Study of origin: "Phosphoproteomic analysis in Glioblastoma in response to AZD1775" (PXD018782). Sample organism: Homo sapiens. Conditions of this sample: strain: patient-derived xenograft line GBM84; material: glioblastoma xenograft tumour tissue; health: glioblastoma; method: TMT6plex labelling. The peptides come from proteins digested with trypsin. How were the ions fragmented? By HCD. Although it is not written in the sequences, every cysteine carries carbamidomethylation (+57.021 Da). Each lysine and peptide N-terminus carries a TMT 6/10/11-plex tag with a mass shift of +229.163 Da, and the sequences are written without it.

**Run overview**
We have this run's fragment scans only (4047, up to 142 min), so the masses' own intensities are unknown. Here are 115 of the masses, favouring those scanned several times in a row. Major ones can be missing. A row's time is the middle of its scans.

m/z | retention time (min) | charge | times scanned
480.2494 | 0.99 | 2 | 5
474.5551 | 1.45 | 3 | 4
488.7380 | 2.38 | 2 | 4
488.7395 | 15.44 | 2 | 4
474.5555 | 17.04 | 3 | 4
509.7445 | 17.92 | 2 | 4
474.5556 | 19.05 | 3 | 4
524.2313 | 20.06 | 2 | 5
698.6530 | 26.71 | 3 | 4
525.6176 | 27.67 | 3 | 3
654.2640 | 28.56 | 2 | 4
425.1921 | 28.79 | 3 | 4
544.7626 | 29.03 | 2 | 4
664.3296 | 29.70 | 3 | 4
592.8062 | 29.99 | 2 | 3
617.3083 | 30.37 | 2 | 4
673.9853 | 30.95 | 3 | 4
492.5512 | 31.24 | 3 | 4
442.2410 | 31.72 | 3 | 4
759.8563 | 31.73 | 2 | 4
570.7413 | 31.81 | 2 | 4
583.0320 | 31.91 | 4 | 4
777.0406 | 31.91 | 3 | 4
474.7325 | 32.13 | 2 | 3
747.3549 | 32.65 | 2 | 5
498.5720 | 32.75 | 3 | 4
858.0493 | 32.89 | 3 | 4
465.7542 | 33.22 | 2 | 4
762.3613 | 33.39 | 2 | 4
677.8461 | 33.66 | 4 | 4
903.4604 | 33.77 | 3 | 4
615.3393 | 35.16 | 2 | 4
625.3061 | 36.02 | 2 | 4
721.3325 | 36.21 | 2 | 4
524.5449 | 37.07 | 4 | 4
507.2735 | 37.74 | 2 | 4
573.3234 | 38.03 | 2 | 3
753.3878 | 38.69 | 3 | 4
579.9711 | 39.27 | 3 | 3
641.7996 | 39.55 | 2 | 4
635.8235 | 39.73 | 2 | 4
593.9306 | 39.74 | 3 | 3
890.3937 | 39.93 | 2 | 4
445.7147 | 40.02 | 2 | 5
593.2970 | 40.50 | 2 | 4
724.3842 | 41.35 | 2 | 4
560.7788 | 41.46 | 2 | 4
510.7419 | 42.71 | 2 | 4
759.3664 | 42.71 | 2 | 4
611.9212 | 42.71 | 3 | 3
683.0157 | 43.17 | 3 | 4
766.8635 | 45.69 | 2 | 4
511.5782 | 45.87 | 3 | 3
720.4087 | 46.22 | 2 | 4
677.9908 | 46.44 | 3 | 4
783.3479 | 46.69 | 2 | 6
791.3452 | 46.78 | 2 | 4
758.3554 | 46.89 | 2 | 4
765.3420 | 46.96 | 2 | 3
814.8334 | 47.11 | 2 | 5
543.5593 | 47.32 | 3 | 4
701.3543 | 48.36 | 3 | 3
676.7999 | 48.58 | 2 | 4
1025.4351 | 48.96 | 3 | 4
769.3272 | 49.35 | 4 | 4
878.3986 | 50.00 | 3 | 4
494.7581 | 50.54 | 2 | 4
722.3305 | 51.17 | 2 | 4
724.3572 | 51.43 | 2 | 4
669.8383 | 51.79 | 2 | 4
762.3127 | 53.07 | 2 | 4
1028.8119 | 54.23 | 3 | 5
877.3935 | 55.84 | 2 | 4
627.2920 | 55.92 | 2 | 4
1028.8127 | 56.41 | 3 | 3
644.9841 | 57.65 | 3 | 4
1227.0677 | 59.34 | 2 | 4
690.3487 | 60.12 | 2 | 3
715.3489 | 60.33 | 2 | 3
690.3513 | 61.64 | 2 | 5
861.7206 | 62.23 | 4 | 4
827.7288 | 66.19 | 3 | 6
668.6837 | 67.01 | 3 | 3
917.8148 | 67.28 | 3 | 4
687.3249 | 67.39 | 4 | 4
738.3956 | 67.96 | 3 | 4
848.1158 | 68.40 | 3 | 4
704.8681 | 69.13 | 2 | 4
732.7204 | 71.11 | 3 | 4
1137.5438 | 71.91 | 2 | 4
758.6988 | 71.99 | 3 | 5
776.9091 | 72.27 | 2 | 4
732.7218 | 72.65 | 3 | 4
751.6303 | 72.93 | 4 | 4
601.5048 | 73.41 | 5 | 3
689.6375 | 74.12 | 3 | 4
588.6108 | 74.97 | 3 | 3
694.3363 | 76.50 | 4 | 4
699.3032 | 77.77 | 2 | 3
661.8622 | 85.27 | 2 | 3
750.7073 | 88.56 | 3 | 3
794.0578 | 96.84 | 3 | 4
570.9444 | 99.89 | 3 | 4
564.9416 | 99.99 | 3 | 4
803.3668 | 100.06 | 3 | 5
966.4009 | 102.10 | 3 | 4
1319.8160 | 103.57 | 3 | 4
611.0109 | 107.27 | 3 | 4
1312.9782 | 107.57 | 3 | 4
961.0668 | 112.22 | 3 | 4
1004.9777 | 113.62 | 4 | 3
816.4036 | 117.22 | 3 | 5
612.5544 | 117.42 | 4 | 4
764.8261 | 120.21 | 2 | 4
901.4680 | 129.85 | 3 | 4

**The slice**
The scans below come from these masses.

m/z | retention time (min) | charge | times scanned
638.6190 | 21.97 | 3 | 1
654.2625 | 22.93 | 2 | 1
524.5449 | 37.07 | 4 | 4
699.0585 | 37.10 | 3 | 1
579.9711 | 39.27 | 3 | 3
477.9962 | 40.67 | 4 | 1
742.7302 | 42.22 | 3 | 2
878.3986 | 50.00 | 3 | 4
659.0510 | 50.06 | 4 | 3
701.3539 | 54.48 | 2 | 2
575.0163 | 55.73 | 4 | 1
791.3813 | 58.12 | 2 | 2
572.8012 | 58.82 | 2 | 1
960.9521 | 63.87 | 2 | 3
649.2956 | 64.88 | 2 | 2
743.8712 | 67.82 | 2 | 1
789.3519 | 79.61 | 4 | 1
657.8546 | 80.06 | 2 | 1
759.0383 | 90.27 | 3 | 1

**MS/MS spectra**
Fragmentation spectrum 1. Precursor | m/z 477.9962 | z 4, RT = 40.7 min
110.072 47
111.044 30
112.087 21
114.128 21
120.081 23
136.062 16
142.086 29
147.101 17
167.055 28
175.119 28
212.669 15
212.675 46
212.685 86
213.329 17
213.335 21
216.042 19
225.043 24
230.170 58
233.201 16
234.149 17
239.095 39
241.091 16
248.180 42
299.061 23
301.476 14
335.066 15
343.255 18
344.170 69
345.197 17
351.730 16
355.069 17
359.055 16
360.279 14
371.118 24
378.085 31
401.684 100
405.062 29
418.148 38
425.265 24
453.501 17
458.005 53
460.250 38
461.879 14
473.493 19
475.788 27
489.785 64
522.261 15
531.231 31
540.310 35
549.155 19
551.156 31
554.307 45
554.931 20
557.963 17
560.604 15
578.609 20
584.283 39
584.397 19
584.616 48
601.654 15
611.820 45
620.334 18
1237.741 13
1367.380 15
Marked peaks: 175.119 -> y1 +R, 418.148 -> y2 +Y[Phospho], 531.231 -> y3 +I, 344.170 -> y4++ +R, 401.684 -> y5++ +D, 522.261 -> y9+++, 345.197 -> b1 +D, 351.730 -> b2++ +K, 425.265 -> b3++ +F, 489.785 -> b4++ +E, 554.307 -> b5++ +E, 611.820 -> b6++ +D, 460.250 -> b7+++ +R, 453.501 -> prec-H3PO4++++, 473.493 -> prec-H2O++++, 112.087 -> imm R-NH3, 120.081 -> imm F, 216.042 -> imm Y(ph), 230.170 -> whole tag
Rank 1: DKFEEDRIY[Phospho]R (0.99)

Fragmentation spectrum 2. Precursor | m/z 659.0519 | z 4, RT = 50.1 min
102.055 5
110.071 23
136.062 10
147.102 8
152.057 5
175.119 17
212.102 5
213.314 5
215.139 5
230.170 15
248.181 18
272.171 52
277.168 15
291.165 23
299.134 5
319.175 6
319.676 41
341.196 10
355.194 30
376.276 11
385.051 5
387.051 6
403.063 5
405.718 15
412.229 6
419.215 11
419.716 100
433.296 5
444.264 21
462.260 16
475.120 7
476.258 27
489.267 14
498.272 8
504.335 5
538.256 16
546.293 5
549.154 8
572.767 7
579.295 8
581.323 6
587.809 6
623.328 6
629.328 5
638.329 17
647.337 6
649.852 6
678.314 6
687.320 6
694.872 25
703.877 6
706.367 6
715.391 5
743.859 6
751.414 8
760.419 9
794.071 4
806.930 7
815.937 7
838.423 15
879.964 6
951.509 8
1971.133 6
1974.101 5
Marked peaks: 175.119 -> y1 +R, 272.171 -> y2 +P, 444.264 -> b2 +VD, 581.323 -> b3 +H, 291.165 -> b3++, 319.676 -> b4++ +G, 355.194 -> b5++ +A, 838.423 -> b6 +E, 419.716 -> b6++, 951.509 -> b7 +I, 476.258 -> b7++, 341.196 -> y3-H3PO4, 412.229 -> y4-H3PO4, 538.256 -> y10-H3PO4++, 215.139 -> internal IT, 102.055 -> imm E, 110.071 -> imm H, 230.170 -> whole tag
Rank 1: VDHGAEIITQS[Phospho]PGRS[Phospho]SVAS[Phospho]PR (0.45) or VDHGAEIITQS[Phospho]PGRSS[Phospho]VAS[Phospho]PR (0.35) or VDHGAEIIT[Phospho]QS[Phospho]PGRSSVAS[Phospho]PR (0.05)
The peaks do not settle the modification site.

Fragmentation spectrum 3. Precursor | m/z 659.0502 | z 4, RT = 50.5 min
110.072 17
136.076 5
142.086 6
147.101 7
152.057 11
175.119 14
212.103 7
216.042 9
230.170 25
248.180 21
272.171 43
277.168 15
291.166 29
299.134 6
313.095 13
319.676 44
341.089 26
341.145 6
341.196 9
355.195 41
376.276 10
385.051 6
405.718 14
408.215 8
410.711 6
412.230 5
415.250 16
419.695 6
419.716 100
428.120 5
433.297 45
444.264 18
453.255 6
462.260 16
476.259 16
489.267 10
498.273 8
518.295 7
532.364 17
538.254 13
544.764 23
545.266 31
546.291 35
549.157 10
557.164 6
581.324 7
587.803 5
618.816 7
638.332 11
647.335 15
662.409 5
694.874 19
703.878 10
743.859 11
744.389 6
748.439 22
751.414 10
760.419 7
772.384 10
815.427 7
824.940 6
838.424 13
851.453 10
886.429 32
Marked peaks: 175.119 -> y1 +R, 272.171 -> y2 +P, 444.264 -> b2 +VD, 581.324 -> b3 +H, 291.166 -> b3++, 319.676 -> b4++ +G, 355.195 -> b5++ +A, 838.424 -> b6 +E, 419.716 -> b6++, 476.259 -> b7++ +I, 341.196 -> y3-H3PO4, 412.230 -> y4-H3PO4, 538.254 -> y10-H3PO4++, 410.711 -> b6-H2O++, 110.072 -> imm H, 230.170 -> whole tag
Rank 1: VDHGAEIITQS[Phospho]PGRS[Phospho]SVAS[Phospho]PR (0.40) or VDHGAEIITQS[Phospho]PGRSS[Phospho]VAS[Phospho]PR (0.35) or VDHGAEIIT[Phospho]QS[Phospho]PGRSSVAS[Phospho]PR (0.05)
The peaks do not settle the modification site.

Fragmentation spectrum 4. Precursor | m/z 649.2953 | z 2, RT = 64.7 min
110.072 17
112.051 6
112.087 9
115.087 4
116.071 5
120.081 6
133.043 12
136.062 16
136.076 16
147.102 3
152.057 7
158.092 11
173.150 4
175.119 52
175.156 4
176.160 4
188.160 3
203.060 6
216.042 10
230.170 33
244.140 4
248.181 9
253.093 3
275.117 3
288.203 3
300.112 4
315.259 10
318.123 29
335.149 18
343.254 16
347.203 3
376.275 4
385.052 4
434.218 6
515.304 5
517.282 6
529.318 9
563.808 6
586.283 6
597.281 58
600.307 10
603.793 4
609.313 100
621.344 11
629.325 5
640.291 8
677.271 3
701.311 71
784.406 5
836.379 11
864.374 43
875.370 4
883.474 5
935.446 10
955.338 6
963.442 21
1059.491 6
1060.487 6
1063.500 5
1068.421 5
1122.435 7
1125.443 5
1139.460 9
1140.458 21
Marked peaks: 175.119 -> y1 +R, 335.149 -> y2 +C, 434.218 -> y3 +V, 597.281 -> y4 +Y, 955.338 -> y6 +Y[Phospho]D, 343.254 -> b1 +L, 586.283 -> b2 +Y[Phospho], 701.311 -> b3 +D, 864.374 -> b4 +Y, 963.442 -> b5 +V, 158.092 -> y1-NH3, 318.123 -> y2-NH3, 315.259 -> a1, 836.379 -> a4, 935.446 -> a5, 600.307 -> prec-H3PO4++, 640.291 -> prec-H2O++, 112.087 -> imm R-NH3, 133.043 -> imm C(cam), 136.076 -> imm Y, 216.042 -> imm Y(ph), 230.170 -> whole tag
Rank 1: LY[Phospho]DYVCR (0.99)

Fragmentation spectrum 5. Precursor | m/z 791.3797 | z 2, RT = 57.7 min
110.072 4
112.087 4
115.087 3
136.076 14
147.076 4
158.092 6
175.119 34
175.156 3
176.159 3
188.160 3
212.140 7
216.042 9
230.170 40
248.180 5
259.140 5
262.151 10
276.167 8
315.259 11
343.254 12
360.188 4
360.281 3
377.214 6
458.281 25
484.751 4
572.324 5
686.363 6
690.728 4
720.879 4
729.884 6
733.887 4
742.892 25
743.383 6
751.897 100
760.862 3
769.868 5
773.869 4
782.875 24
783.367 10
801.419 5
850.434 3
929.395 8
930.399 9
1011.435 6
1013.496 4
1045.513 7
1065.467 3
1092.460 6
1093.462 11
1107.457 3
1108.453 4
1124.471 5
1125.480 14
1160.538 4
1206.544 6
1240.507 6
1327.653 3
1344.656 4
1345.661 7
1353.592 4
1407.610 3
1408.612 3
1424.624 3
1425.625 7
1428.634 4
Marked peaks: 175.119 -> y1 +R, 276.167 -> y2 +T, 377.214 -> y3 +T, 1124.471 -> y9, 343.254 -> b1 +L, 458.281 -> b2 +D, 572.324 -> b3 +N, 686.363 -> b5 +GG, 929.395 -> b6 +Y[Phospho], 1092.460 -> b7 +Y, 158.092 -> y1-NH3, 259.140 -> y2-NH3, 360.188 -> y3-NH3, 1107.457 -> y9-NH3, 315.259 -> a1, 112.087 -> imm R-NH3, 136.076 -> imm Y, 216.042 -> imm Y(ph), 230.170 -> whole tag, 930.399 -> b6 isotope
Rank 1: LDNGGY[Phospho]YITTR (0.95)

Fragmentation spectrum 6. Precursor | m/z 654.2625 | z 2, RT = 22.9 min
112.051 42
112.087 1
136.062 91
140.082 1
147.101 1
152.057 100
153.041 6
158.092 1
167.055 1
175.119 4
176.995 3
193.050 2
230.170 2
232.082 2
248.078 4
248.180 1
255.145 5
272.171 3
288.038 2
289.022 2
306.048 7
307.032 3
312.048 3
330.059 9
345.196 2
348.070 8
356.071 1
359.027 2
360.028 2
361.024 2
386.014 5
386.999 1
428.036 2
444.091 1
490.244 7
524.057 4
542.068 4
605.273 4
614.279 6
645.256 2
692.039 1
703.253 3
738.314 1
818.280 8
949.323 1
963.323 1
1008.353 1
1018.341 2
Marked peaks: 175.119 -> y1 +R, 272.171 -> y2 +P, 490.244 -> y4 +MS, 605.273 -> y5 +D, 963.323 -> y7 +Y[Phospho]D, 345.196 -> b1 +D, 703.253 -> b3 +Y[Phospho]D, 818.280 -> b4 +D, 949.323 -> b5 +M, 158.092 -> y1-NH3, 255.145 -> y2-NH3, 1018.341 -> b6-H2O, 645.256 -> prec-H2O++, 112.087 -> imm R-NH3, 230.170 -> whole tag
Rank 1: DY[Phospho]DDMSPR (0.90)

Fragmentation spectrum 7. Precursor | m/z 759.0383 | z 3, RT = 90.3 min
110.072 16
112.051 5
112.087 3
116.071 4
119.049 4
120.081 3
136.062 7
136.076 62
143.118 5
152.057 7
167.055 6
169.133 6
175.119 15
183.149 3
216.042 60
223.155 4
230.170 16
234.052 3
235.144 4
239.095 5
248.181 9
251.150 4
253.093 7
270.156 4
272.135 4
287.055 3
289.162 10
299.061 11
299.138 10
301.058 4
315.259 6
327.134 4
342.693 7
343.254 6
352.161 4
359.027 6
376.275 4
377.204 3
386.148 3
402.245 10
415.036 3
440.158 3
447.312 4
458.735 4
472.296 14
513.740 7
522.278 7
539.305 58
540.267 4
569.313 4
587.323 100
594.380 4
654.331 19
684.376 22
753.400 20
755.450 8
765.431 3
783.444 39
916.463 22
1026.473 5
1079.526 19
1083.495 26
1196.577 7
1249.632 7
Marked peaks: 175.119 -> y1 +R, 289.162 -> y2 +N, 402.245 -> y3 +I, 539.305 -> y4 +H, 270.156 -> y4++, 654.331 -> y5 +D, 753.400 -> y6 +V, 377.204 -> y6++, 916.463 -> y7 +Y, 458.735 -> y7++, 1079.526 -> y8 +Y, 540.267 -> y8++, 1249.632 -> y10 +GI, 343.254 -> b1 +I, 472.296 -> b2 +E, 587.323 -> b3 +D, 684.376 -> b4 +P, 783.444 -> b5 +V, 1026.473 -> b6 +Y[Phospho], 1083.495 -> b7 +G, 1196.577 -> b8 +I, 272.135 -> y2-NH3, 522.278 -> y4-NH3, 569.313 -> b3-H2O, 765.431 -> b5-H2O, 315.259 -> a1, 755.450 -> a5, 223.155 -> internal HI-CO, 251.150 -> internal HI, 253.093 -> internal DH, 299.138 -> internal YY-CO, 301.058 -> internal Y[Phospho]G, 327.134 -> internal YY, 352.161 -> internal VDH, 440.158 -> internal PVY[Phospho], 110.072 -> imm H, 112.087 -> imm R-NH3, 136.076 -> imm Y, 216.042 -> imm Y(ph), 230.170 -> whole tag
Rank 1: IEDPVY[Phospho]GIYYVDHINR (0.99)

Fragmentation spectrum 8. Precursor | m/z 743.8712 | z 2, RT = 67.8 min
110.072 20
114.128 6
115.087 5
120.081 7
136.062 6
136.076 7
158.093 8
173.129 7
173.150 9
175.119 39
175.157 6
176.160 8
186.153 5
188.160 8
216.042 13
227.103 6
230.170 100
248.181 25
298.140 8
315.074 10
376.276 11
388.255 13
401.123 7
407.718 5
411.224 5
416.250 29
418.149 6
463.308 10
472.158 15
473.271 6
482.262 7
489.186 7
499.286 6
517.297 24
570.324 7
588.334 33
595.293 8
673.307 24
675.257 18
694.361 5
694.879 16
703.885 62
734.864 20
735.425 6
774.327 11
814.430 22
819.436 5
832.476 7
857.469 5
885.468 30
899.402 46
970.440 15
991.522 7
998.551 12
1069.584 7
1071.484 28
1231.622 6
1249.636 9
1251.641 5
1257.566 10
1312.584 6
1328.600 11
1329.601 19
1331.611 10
Marked peaks: 175.119 -> y1 +R, 418.149 -> y2 +Y[Phospho], 489.186 -> y3 +A, 673.307 -> y5 +AI, 899.402 -> y7 +PE, 970.440 -> y8 +A, 1071.484 -> y9 +T, 416.250 -> b1 +W, 517.297 -> b2 +T, 588.334 -> b3 +A, 814.430 -> b5 +PE, 885.468 -> b6 +A, 998.551 -> b7 +I, 1069.584 -> b8 +A, 158.093 -> y1-NH3, 401.123 -> y2-NH3, 472.158 -> y3-NH3, 499.286 -> b2-H2O, 570.324 -> b3-H2O, 388.255 -> a1, 857.469 -> a6, 694.879 -> prec-H3PO4++, 734.864 -> prec-H2O++, 227.103 -> internal PE, 298.140 -> internal APE, 315.074 -> internal AY[Phospho], 411.224 -> internal PEAI, 482.262 -> internal PEAIA, 136.076 -> imm Y, 216.042 -> imm Y(ph), 230.170 -> whole tag
Rank 1: WTAPEAIAY[Phospho]R (0.99)

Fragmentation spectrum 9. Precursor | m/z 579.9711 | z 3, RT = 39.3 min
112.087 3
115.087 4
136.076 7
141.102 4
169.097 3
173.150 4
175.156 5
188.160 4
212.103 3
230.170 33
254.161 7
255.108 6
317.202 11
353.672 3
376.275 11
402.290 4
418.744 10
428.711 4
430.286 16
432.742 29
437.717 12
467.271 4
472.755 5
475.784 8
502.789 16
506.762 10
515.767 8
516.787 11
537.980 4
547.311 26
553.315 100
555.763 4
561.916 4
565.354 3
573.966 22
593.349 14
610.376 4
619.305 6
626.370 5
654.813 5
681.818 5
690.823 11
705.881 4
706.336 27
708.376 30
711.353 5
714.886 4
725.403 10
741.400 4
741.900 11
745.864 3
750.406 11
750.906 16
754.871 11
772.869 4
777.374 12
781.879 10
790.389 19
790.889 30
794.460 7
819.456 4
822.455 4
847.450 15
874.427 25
Marked peaks: 376.275 -> y1 +K, 619.305 -> y2 +Y[Phospho], 706.336 -> y3 +S, 353.672 -> y3++, 777.374 -> y4 +A, 874.427 -> y5 +P, 437.717 -> y5++, 515.767 -> y6++ +R, 654.813 -> y8++ +YD, 711.353 -> y9++ +L, 317.202 -> b1 +S, 430.286 -> b2 +L, 593.349 -> b3 +Y, 708.376 -> b4 +D, 432.742 -> b5++ +R, 516.787 -> b7++ +PA, 681.818 -> b9++ +SY[Phospho], 428.711 -> y5-H2O++, 506.762 -> y6-H2O++, 847.450 -> b5-NH3, 472.755 -> b6-NH3++, 402.290 -> a2, 565.354 -> a3, 547.311 -> prec-H3PO4+++, 573.966 -> prec-H2O+++, 141.102 -> internal PA-CO, 169.097 -> internal PA, 254.161 -> internal RP, 112.087 -> imm R-NH3, 136.076 -> imm Y, 230.170 -> whole tag
Rank 1: SLYDRPASY[Phospho]K (0.99)

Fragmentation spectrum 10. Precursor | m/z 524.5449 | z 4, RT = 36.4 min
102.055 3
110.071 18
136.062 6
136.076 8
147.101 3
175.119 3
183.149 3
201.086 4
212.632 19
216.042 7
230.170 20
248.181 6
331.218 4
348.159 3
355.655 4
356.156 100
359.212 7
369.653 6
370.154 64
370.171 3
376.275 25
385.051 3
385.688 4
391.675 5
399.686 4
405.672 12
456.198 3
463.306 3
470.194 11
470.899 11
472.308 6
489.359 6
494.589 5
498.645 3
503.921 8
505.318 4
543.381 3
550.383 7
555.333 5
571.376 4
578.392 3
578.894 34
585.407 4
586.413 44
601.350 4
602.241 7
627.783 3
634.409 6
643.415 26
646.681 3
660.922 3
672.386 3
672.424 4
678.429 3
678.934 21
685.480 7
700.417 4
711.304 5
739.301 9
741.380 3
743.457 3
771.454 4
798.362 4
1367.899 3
Marked peaks: 376.275 -> y1 +K, 489.359 -> y2 +I, 586.413 -> y3 +P, 685.480 -> y4 +V, 550.383 -> y6++ +GK, 578.894 -> y7++ +G, 643.415 -> y8++ +E, 678.934 -> y9++ +A, 498.645 -> y10+++ +H, 359.212 -> b1 +E, 602.241 -> b2 +Y[Phospho], 739.301 -> b3 +H, 370.154 -> b3++, 405.672 -> b4++ +A, 470.194 -> b5++ +E, 470.899 -> b8+++ +GGK, 503.921 -> b9+++ +V, 634.409 -> y8-H2O++, 331.218 -> a1, 711.304 -> a3, 201.086 -> internal AE, 472.308 -> internal GGK, 571.376 -> internal GGKV, 601.350 -> internal EGGK, 102.055 -> imm E, 110.071 -> imm H, 136.076 -> imm Y, 216.042 -> imm Y(ph), 230.170 -> whole tag
Rank 1: EY[Phospho]HAEGGKVPIK (0.99)

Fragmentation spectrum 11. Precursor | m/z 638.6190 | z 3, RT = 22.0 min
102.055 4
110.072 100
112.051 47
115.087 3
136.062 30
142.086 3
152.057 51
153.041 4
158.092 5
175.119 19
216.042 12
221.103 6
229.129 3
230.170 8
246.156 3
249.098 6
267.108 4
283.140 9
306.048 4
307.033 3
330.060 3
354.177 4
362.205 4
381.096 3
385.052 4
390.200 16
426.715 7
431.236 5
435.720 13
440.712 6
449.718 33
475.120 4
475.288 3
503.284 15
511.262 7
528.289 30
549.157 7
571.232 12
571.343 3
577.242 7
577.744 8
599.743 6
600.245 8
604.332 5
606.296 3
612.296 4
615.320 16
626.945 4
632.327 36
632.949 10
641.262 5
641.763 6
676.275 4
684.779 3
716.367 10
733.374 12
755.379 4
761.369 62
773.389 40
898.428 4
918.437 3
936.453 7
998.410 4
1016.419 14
Marked peaks: 175.119 -> y1 +R, 246.156 -> y2 +A, 431.236 -> y4 +GQ, 528.289 -> y5 +P, 615.320 -> y6 +S, 716.367 -> y7 +T, 773.389 -> y8 +G, 1016.419 -> y9 +Y[Phospho], 577.242 -> y10++ +H, 641.763 -> y11++ +E, 390.200 -> b1 +C, 503.284 -> b2 +L, 632.327 -> b3 +E, 761.369 -> b4 +E, 898.428 -> b5 +H, 449.718 -> b5++, 571.232 -> b6++ +Y[Phospho], 599.743 -> b7++ +G, 158.092 -> y1-NH3, 229.129 -> y2-NH3, 511.262 -> y5-NH3, 755.379 -> y8-H2O, 998.410 -> y9-H2O, 440.712 -> b5-H2O++, 641.262 -> b8-H2O++, 684.779 -> b9-H2O++, 362.205 -> a1, 475.288 -> a2, 604.332 -> a3, 733.374 -> a4, 249.098 -> internal EH-H2O, 267.108 -> internal EH, 283.140 -> internal PGQ, 354.177 -> internal PGQA, 381.096 -> internal HY[Phospho], 102.055 -> imm E, 110.072 -> imm H, 216.042 -> imm Y(ph), 230.170 -> whole tag, 577.744 -> y10++ isotope, 600.245 -> b7++ isotope
Rank 1: CLEEHY[Phospho]GTSPGQAR (0.99)

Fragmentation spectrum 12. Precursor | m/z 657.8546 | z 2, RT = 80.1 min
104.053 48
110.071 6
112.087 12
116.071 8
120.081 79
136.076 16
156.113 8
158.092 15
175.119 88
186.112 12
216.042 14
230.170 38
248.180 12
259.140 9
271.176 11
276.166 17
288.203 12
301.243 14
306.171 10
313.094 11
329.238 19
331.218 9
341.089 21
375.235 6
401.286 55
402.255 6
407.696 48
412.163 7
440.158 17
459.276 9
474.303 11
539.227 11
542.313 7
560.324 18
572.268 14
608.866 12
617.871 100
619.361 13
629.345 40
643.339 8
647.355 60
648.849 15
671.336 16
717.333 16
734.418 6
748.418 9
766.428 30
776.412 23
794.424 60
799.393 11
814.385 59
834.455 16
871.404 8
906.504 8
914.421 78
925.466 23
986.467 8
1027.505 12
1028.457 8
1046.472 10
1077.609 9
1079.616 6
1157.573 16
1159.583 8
Marked peaks: 175.119 -> y1 +R, 288.203 -> y2 +L, 401.286 -> y3 +I, 986.467 -> y7, 329.238 -> b1 +V, 572.268 -> b2 +Y[Phospho], 671.336 -> b3 +V, 799.393 -> b4 +Q, 914.421 -> b5 +D, 1027.505 -> b6 +I, 158.092 -> y1-NH3, 271.176 -> y2-NH3, 301.243 -> a1, 643.339 -> a3, 608.866 -> prec-H3PO4++, 648.849 -> prec-H2O++, 112.087 -> imm R-NH3, 136.076 -> imm Y, 216.042 -> imm Y(ph), 230.170 -> whole tag
Rank 1: VY[Phospho]VQDILR (0.99)

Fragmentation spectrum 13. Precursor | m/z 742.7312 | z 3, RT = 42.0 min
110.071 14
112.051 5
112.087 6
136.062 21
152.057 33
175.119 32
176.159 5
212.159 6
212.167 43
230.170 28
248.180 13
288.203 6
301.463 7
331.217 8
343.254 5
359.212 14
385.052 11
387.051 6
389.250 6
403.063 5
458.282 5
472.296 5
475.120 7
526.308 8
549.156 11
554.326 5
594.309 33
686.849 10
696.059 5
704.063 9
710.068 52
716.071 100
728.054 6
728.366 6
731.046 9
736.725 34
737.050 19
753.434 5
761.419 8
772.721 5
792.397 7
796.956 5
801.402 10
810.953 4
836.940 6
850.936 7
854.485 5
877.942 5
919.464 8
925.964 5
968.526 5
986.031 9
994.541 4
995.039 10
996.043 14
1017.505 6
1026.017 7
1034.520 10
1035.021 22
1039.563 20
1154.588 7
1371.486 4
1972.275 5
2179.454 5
Marked peaks: 175.119 -> y1 +R, 288.203 -> y2 +L, 389.250 -> y3 +T, 526.308 -> y4 +H, 753.434 -> y6 +QV, 854.485 -> y7 +T, 968.526 -> y8 +N, 1039.563 -> y9 +A, 1154.588 -> y10 +D, 877.942 -> y12++ +Y[Phospho]K, 359.212 -> b1 +E, 472.296 -> b2 +I, 594.309 -> b5++ +Y[Phospho]KD, 686.849 -> b7++ +AN, 801.402 -> b9++ +TQ, 850.936 -> b10++ +V, 919.464 -> b11++ +H, 925.964 -> y13-NH3++, 728.366 -> b8-H2O++, 792.397 -> b9-H2O++, 331.217 -> a1, 710.068 -> prec-H3PO4+++, 736.725 -> prec-H2O+++, 737.050 -> prec-NH3+++, 110.071 -> imm H, 112.087 -> imm R-NH3, 230.170 -> whole tag
Rank 1: EIY[Phospho]KDANTQVHTLR (0.99)

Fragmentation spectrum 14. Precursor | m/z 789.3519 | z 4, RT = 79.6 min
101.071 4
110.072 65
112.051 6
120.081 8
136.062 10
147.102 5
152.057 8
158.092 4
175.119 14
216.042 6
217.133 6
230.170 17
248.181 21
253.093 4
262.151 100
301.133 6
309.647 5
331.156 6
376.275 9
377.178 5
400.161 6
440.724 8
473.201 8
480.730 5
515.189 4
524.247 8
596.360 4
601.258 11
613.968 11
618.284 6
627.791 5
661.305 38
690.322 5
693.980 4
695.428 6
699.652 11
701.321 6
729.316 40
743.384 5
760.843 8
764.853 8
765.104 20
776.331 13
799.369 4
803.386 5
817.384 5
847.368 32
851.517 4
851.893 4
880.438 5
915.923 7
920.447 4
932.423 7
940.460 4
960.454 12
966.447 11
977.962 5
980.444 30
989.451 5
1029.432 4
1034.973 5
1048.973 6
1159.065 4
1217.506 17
Marked peaks: 175.119 -> y1 +R, 262.151 -> y2 +S, 377.178 -> y3 +D, 524.247 -> y4 +F, 661.305 -> y5 +H, 331.156 -> y5++, 776.331 -> y6 +D, 847.368 -> y7 +A, 960.454 -> y8 +L, 480.730 -> y8++, 473.201 -> b1 +Y[Phospho], 601.258 -> b2 +Q, 729.316 -> b3 +Q, 1217.506 -> b7, 760.843 -> b9++ +FR, 817.384 -> b10++ +I, 1029.432 -> b13++ +S[Phospho]QE, 158.092 -> y1-NH3, 920.447 -> y15-H3PO4++, 977.962 -> y16-H3PO4++, 851.893 -> b11-H3PO4++, 915.923 -> b12-H3PO4++, 980.444 -> b13-H3PO4++, 1048.973 -> b14-H3PO4++, 701.321 -> a3, 764.853 -> prec-H3PO4++++, 253.093 -> internal DH, 400.161 -> internal DHF, 515.189 -> internal DHFD, 101.071 -> imm Q, 110.072 -> imm H, 120.081 -> imm F, 216.042 -> imm Y(ph), 230.170 -> whole tag, 765.104 -> prec-H3PO4++++ isotope
Rank 1: Y[Phospho]QQPFEDFRIS[Phospho]QEHLADHFDSR (0.99)

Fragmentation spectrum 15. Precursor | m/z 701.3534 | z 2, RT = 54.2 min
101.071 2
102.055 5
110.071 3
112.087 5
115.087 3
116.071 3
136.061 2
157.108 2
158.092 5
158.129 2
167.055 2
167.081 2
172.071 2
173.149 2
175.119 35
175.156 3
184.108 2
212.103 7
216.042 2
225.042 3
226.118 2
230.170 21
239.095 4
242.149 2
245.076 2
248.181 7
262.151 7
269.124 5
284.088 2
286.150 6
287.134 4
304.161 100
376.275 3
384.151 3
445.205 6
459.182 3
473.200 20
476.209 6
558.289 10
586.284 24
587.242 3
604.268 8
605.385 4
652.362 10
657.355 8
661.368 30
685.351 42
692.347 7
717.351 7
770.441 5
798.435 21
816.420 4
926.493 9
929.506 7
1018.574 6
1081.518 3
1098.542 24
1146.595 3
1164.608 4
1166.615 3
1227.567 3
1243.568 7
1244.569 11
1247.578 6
Marked peaks: 175.119 -> y1 +R, 304.161 -> y2 +E, 476.209 -> y4 +GD, 604.268 -> y5 +Q, 717.351 -> y6 +I, 816.420 -> y7 +V, 929.506 -> y8 +L, 473.200 -> b1 +Y[Phospho], 586.284 -> b2 +L, 685.351 -> b3 +V, 798.435 -> b4 +I, 926.493 -> b5 +Q, 1098.542 -> b7 +GD, 157.108 -> y1-H2O, 158.092 -> y1-NH3, 286.150 -> y2-H2O, 287.134 -> y2-NH3, 459.182 -> y4-NH3, 587.242 -> y5-NH3, 1081.518 -> b7-NH3, 445.205 -> a1, 558.289 -> a2, 657.355 -> a3, 770.441 -> a4, 652.362 -> prec-H3PO4++, 692.347 -> prec-H2O++, 242.149 -> internal IQ, 245.076 -> internal DE, 101.071 -> imm Q, 102.055 -> imm E, 112.087 -> imm R-NH3, 216.042 -> imm Y(ph), 230.170 -> whole tag
Rank 1: Y[Phospho]LVIQGDER (0.99)

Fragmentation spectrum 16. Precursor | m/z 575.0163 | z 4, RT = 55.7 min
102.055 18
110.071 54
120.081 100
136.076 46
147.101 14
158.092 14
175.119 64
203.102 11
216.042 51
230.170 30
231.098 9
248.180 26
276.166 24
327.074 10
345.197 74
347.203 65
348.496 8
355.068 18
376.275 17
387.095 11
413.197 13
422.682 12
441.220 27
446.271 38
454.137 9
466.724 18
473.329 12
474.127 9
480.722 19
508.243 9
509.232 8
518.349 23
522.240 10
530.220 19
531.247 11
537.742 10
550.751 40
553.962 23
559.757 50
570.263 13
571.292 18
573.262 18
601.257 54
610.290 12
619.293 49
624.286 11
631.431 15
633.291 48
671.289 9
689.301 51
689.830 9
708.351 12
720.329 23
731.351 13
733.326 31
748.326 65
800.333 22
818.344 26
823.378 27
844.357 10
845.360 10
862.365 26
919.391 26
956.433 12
Marked peaks: 175.119 -> y1 +R, 276.166 -> y2 +T, 347.203 -> y3 +A, 446.271 -> y4 +V, 689.301 -> y5 +Y[Phospho], 818.344 -> y6 +E, 919.391 -> y7 +T, 345.197 -> b1 +D, 571.292 -> b3 +PE, 708.351 -> b4 +H, 823.378 -> b5 +D, 480.722 -> b6++ +H, 531.247 -> b7++ +T, 559.757 -> b8++ +G, 633.291 -> b9++ +F, 689.830 -> b10++ +L, 158.092 -> y1-NH3, 671.289 -> y5-H2O, 800.333 -> y6-H2O, 522.240 -> b7-H2O++, 550.751 -> b8-H2O++, 624.286 -> b9-H2O++, 731.351 -> b11-H2O++, 203.102 -> internal TE-CO, 231.098 -> internal TE, 474.127 -> internal TEY[Phospho], 102.055 -> imm E, 110.071 -> imm H, 120.081 -> imm F, 136.076 -> imm Y, 216.042 -> imm Y(ph), 230.170 -> whole tag
Rank 1: DPEHDHTGFLTEY[Phospho]VATR (0.99)

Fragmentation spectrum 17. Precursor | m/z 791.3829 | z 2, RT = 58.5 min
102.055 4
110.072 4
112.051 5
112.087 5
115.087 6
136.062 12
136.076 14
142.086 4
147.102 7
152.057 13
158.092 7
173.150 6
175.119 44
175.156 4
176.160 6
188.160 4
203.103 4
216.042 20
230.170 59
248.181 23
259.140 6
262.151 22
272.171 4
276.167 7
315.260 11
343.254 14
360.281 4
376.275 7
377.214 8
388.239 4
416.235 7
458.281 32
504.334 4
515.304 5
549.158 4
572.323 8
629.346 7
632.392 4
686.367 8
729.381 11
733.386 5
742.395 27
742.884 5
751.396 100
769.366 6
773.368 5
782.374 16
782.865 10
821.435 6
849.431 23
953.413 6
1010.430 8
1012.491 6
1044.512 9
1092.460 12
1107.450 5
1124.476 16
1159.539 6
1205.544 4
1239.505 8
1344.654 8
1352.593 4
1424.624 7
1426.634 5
The same precursor as scan 5. A modification may sit on another residue here, which would move the fragments between the two sites. Recurring here: scan 5's b2, b3, b5, b7, y1, y2, y3 and y9.
Marked peaks: 175.119 -> y1 +R, 276.167 -> y2 +T, 377.214 -> y3 +T, 953.413 -> y7, 1010.430 -> y8 +G, 1124.476 -> y9 +N, 1239.505 -> y10 +D, 343.254 -> b1 +L, 458.281 -> b2 +D, 572.323 -> b3 +N, 629.346 -> b4 +G, 686.367 -> b5 +G, 849.431 -> b6 +Y, 1092.460 -> b7 +Y[Phospho], 1205.544 -> b8 +I, 158.092 -> y1-NH3, 259.140 -> y2-NH3, 1107.450 -> y9-NH3, 315.260 -> a1, 821.435 -> a6, 742.395 -> prec-H3PO4++, 782.374 -> prec-H2O++, 782.865 -> prec-NH3++, 203.103 -> internal TT, 112.087 -> imm R-NH3, 136.076 -> imm Y, 216.042 -> imm Y(ph), 230.170 -> whole tag
Rank 1: LDNGGYY[Phospho]ITTR (0.98)

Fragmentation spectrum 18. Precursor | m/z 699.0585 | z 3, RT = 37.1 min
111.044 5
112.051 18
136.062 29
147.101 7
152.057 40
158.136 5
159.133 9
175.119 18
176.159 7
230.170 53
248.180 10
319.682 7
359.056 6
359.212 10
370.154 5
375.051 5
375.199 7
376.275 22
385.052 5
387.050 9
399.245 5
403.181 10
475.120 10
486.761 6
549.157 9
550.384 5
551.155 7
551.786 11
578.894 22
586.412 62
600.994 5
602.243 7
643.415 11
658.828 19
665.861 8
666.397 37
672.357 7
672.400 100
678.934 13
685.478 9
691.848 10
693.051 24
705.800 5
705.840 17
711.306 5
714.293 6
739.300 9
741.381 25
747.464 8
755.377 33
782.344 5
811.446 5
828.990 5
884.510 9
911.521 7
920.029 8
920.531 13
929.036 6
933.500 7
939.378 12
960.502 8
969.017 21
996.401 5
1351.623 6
The same neutral mass as scan 10, in a different charge state. The peaks in common include scan 10's b3++, y1, y3, y4, y6++, y7++, y8++ and y9++.
Marked peaks: 376.275 -> y1 +K, 586.412 -> y3 +PI, 685.478 -> y4 +V, 550.384 -> y6++ +GK, 578.894 -> y7++ +G, 643.415 -> y8++ +E, 678.934 -> y9++ +A, 747.464 -> y10++ +H, 359.212 -> b1 +E, 602.243 -> b2 +Y[Phospho], 739.300 -> b3 +H, 370.154 -> b3++, 939.378 -> b5 +AE, 996.401 -> b6 +G, 705.840 -> b8++ +GK, 755.377 -> b9++ +V, 711.306 -> a3, 666.397 -> prec-H3PO4+++, 693.051 -> prec-H2O+++, 230.170 -> whole tag
Rank 1: EY[Phospho]HAEGGKVPIK (0.99)

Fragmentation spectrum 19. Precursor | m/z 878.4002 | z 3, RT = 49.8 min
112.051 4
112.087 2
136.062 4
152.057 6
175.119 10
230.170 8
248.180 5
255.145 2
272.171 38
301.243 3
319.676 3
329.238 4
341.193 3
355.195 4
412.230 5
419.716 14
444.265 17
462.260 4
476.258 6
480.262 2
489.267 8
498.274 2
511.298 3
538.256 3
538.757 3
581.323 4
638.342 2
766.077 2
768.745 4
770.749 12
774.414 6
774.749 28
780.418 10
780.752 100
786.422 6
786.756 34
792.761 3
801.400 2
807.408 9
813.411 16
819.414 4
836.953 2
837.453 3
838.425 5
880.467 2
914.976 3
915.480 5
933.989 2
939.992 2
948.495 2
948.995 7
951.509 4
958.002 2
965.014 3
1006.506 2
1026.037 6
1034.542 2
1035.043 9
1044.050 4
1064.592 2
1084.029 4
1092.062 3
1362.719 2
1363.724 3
Marked peaks: 175.119 -> y1 +R, 272.171 -> y2 +P, 329.238 -> b1 +V, 444.265 -> b2 +D, 581.323 -> b3 +H, 638.342 -> b4 +G, 319.676 -> b4++, 355.195 -> b5++ +A, 838.425 -> b6 +E, 419.716 -> b6++, 951.509 -> b7 +I, 476.258 -> b7++, 1064.592 -> b8 +I, 255.145 -> y2-NH3, 341.193 -> y3-H3PO4, 412.230 -> y4-H3PO4, 511.298 -> y5-H3PO4, 538.256 -> y10-H3PO4++, 1362.719 -> b11-H3PO4, 836.953 -> b14-H3PO4++, 880.467 -> b15-H3PO4++, 301.243 -> a1, 112.087 -> imm R-NH3, 230.170 -> whole tag, 538.757 -> y10-H3PO4++ isotope, 837.453 -> b14-H3PO4++ isotope, 1363.724 -> b11-H3PO4 isotope
Rank 1: VDHGAEIITQS[Phospho]PGRSS[Phospho]VAS[Phospho]PR (0.65) or VDHGAEIITQS[Phospho]PGRS[Phospho]SVAS[Phospho]PR (0.20) or VDHGAEIIT[Phospho]QSPGRSS[Phospho]VAS[Phospho]PR (0.05)
The peaks do not settle the modification site.

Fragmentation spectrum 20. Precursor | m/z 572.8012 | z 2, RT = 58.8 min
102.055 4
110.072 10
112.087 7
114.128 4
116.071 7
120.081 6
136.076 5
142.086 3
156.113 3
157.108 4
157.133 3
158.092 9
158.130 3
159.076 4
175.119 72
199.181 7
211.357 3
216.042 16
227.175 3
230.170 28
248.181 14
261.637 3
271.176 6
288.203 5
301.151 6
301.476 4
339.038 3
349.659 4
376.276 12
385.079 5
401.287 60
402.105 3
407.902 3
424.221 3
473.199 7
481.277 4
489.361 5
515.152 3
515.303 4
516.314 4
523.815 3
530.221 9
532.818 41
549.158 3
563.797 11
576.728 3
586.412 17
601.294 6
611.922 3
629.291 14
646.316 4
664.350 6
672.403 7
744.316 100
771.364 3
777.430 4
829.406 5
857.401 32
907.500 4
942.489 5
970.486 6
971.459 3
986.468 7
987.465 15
Marked peaks: 175.119 -> y1 +R, 288.203 -> y2 +I, 401.287 -> y3 +L, 516.314 -> y4 +D, 672.403 -> y6 +GV, 473.199 -> b1 +Y[Phospho], 530.221 -> b2 +G, 629.291 -> b3 +V, 744.316 -> b4 +D, 857.401 -> b5 +L, 970.486 -> b6 +I, 157.108 -> y1-H2O, 158.092 -> y1-NH3, 271.176 -> y2-NH3, 601.294 -> a3, 829.406 -> a5, 942.489 -> a6, 523.815 -> prec-H3PO4++, 563.797 -> prec-H2O++, 199.181 -> internal LI-CO, 227.175 -> internal LI, 112.087 -> imm R-NH3, 136.076 -> imm Y, 216.042 -> imm Y(ph), 230.170 -> whole tag
Rank 1: Y[Phospho]GVDLIR (0.99)

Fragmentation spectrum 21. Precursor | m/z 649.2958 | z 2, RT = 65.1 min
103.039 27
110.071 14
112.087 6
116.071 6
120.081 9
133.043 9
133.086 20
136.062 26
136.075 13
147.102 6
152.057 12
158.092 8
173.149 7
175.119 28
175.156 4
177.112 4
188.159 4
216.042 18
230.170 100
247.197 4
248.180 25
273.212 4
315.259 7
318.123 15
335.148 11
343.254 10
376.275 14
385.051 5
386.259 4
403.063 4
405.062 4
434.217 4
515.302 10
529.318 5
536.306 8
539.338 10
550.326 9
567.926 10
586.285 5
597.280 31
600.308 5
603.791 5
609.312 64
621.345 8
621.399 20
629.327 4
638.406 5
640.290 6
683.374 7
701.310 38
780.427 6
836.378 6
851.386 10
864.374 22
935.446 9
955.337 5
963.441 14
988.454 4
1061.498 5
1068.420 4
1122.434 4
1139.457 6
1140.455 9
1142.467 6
Same precursor as scan 4 and at about the same time. Recurring here: scan 4's b3, b4, b5, y1, y2, y3, y4 and y6.
Marked peaks: 175.119 -> y1 +R, 335.148 -> y2 +C, 434.217 -> y3 +V, 597.280 -> y4 +Y, 955.337 -> y6 +Y[Phospho]D, 343.254 -> b1 +L, 586.285 -> b2 +Y[Phospho], 701.310 -> b3 +D, 864.374 -> b4 +Y, 963.441 -> b5 +V, 158.092 -> y1-NH3, 318.123 -> y2-NH3, 315.259 -> a1, 836.378 -> a4, 935.446 -> a5, 600.308 -> prec-H3PO4++, 640.290 -> prec-H2O++, 112.087 -> imm R-NH3, 133.043 -> imm C(cam), 136.075 -> imm Y, 216.042 -> imm Y(ph), 230.170 -> whole tag
Rank 1: LY[Phospho]DYVCR (0.99)

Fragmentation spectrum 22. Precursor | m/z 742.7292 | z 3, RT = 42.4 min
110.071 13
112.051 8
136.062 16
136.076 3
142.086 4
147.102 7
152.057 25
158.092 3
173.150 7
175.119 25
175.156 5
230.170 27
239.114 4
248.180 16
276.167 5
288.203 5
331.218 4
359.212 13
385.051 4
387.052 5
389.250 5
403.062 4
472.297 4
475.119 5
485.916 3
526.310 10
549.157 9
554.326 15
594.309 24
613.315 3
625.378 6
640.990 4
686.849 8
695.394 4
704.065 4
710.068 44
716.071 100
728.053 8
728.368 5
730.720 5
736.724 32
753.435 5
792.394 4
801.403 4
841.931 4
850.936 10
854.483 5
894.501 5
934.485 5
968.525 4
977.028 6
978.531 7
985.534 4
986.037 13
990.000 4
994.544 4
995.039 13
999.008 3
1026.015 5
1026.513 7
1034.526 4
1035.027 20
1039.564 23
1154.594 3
Same precursor as scan 13 and at about the same time. Shared peaks include scan 13's y2, y3, y4, y6, y7, y8, y9 and y10.
Marked peaks: 175.119 -> y1 +R, 288.203 -> y2 +L, 389.250 -> y3 +T, 526.310 -> y4 +H, 625.378 -> y5 +V, 753.435 -> y6 +Q, 854.483 -> y7 +T, 968.525 -> y8 +N, 1039.564 -> y9 +A, 1154.594 -> y10 +D, 934.485 -> y13++ +IY[Phospho]K, 359.212 -> b1 +E, 472.297 -> b2 +I, 594.309 -> b5++ +Y[Phospho]KD, 686.849 -> b7++ +AN, 801.403 -> b9++ +TQ, 850.936 -> b10++ +V, 158.092 -> y1-NH3, 728.368 -> b8-H2O++, 792.394 -> b9-H2O++, 841.931 -> b10-H2O++, 331.218 -> a1, 710.068 -> prec-H3PO4+++, 736.724 -> prec-H2O+++, 239.114 -> internal HT, 110.071 -> imm H, 136.076 -> imm Y, 230.170 -> whole tag
Rank 1: EIY[Phospho]KDANTQVHTLR (0.99)

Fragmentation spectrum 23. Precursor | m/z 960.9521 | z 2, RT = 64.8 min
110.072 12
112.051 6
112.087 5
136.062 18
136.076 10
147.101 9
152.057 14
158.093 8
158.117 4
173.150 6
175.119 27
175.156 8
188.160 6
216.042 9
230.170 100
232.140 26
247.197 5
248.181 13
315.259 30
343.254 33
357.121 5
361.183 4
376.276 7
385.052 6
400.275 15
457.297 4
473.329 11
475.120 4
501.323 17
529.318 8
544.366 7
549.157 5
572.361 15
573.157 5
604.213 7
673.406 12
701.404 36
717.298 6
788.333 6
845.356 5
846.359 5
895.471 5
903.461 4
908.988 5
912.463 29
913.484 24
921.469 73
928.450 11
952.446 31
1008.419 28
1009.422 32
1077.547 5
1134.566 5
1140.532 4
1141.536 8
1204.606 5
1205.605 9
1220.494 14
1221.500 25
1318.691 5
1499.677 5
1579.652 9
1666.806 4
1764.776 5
Marked peaks: 175.119 -> y1 +R, 232.140 -> y2 +G, 361.183 -> y3 +E, 604.213 -> y4 +Y[Phospho], 717.298 -> y5 +L, 788.333 -> y6 +A, 845.356 -> y7 +G, 1008.419 -> y8 +Y, 1220.494 -> y10 +PD, 343.254 -> b1 +I, 400.275 -> b2 +G, 501.323 -> b3 +T, 572.361 -> b4 +A, 701.404 -> b5 +E, 913.484 -> b7 +PD, 1204.606 -> b10 +YGA, 158.093 -> y1-NH3, 895.471 -> b7-H2O, 315.259 -> a1, 473.329 -> a3, 544.366 -> a4, 673.406 -> a5, 952.446 -> prec-NH3++, 357.121 -> internal LY[Phospho], 112.087 -> imm R-NH3, 136.076 -> imm Y, 216.042 -> imm Y(ph), 230.170 -> whole tag, 1009.422 -> y8 isotope
Rank 1: IGTAEPDYGALY[Phospho]EGR (0.99)

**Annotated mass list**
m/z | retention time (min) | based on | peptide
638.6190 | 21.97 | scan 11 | CLEEHY[Phospho]GTSPGQAR
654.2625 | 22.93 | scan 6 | DY[Phospho]DDMSPR
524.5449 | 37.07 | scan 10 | EY[Phospho]HAEGGKVPIK
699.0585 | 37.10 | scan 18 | EY[Phospho]HAEGGKVPIK
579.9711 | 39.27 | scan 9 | SLYDRPASY[Phospho]K
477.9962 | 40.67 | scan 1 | DKFEEDRIY[Phospho]R
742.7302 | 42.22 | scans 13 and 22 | EIY[Phospho]KDANTQVHTLR
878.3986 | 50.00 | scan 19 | VDHGAEIITQS[Phospho]PGRSS[Phospho]VAS[Phospho]PR (site uncertain)
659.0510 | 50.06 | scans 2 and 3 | VDHGAEIITQS[Phospho]PGRS[Phospho]SVAS[Phospho]PR (site uncertain)
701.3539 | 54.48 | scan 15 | Y[Phospho]LVIQGDER
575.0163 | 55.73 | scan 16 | DPEHDHTGFLTEY[Phospho]VATR
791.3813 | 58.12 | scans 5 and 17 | LDNGGYY[Phospho]ITTR
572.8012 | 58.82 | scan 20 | Y[Phospho]GVDLIR
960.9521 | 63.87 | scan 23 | IGTAEPDYGALY[Phospho]EGR
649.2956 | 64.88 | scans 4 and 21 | LY[Phospho]DYVCR
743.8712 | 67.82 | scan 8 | WTAPEAIAY[Phospho]R
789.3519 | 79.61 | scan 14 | Y[Phospho]QQPFEDFRIS[Phospho]QEHLADHFDSR
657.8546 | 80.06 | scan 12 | VY[Phospho]VQDILR
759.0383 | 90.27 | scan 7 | IEDPVY[Phospho]GIYYVDHINR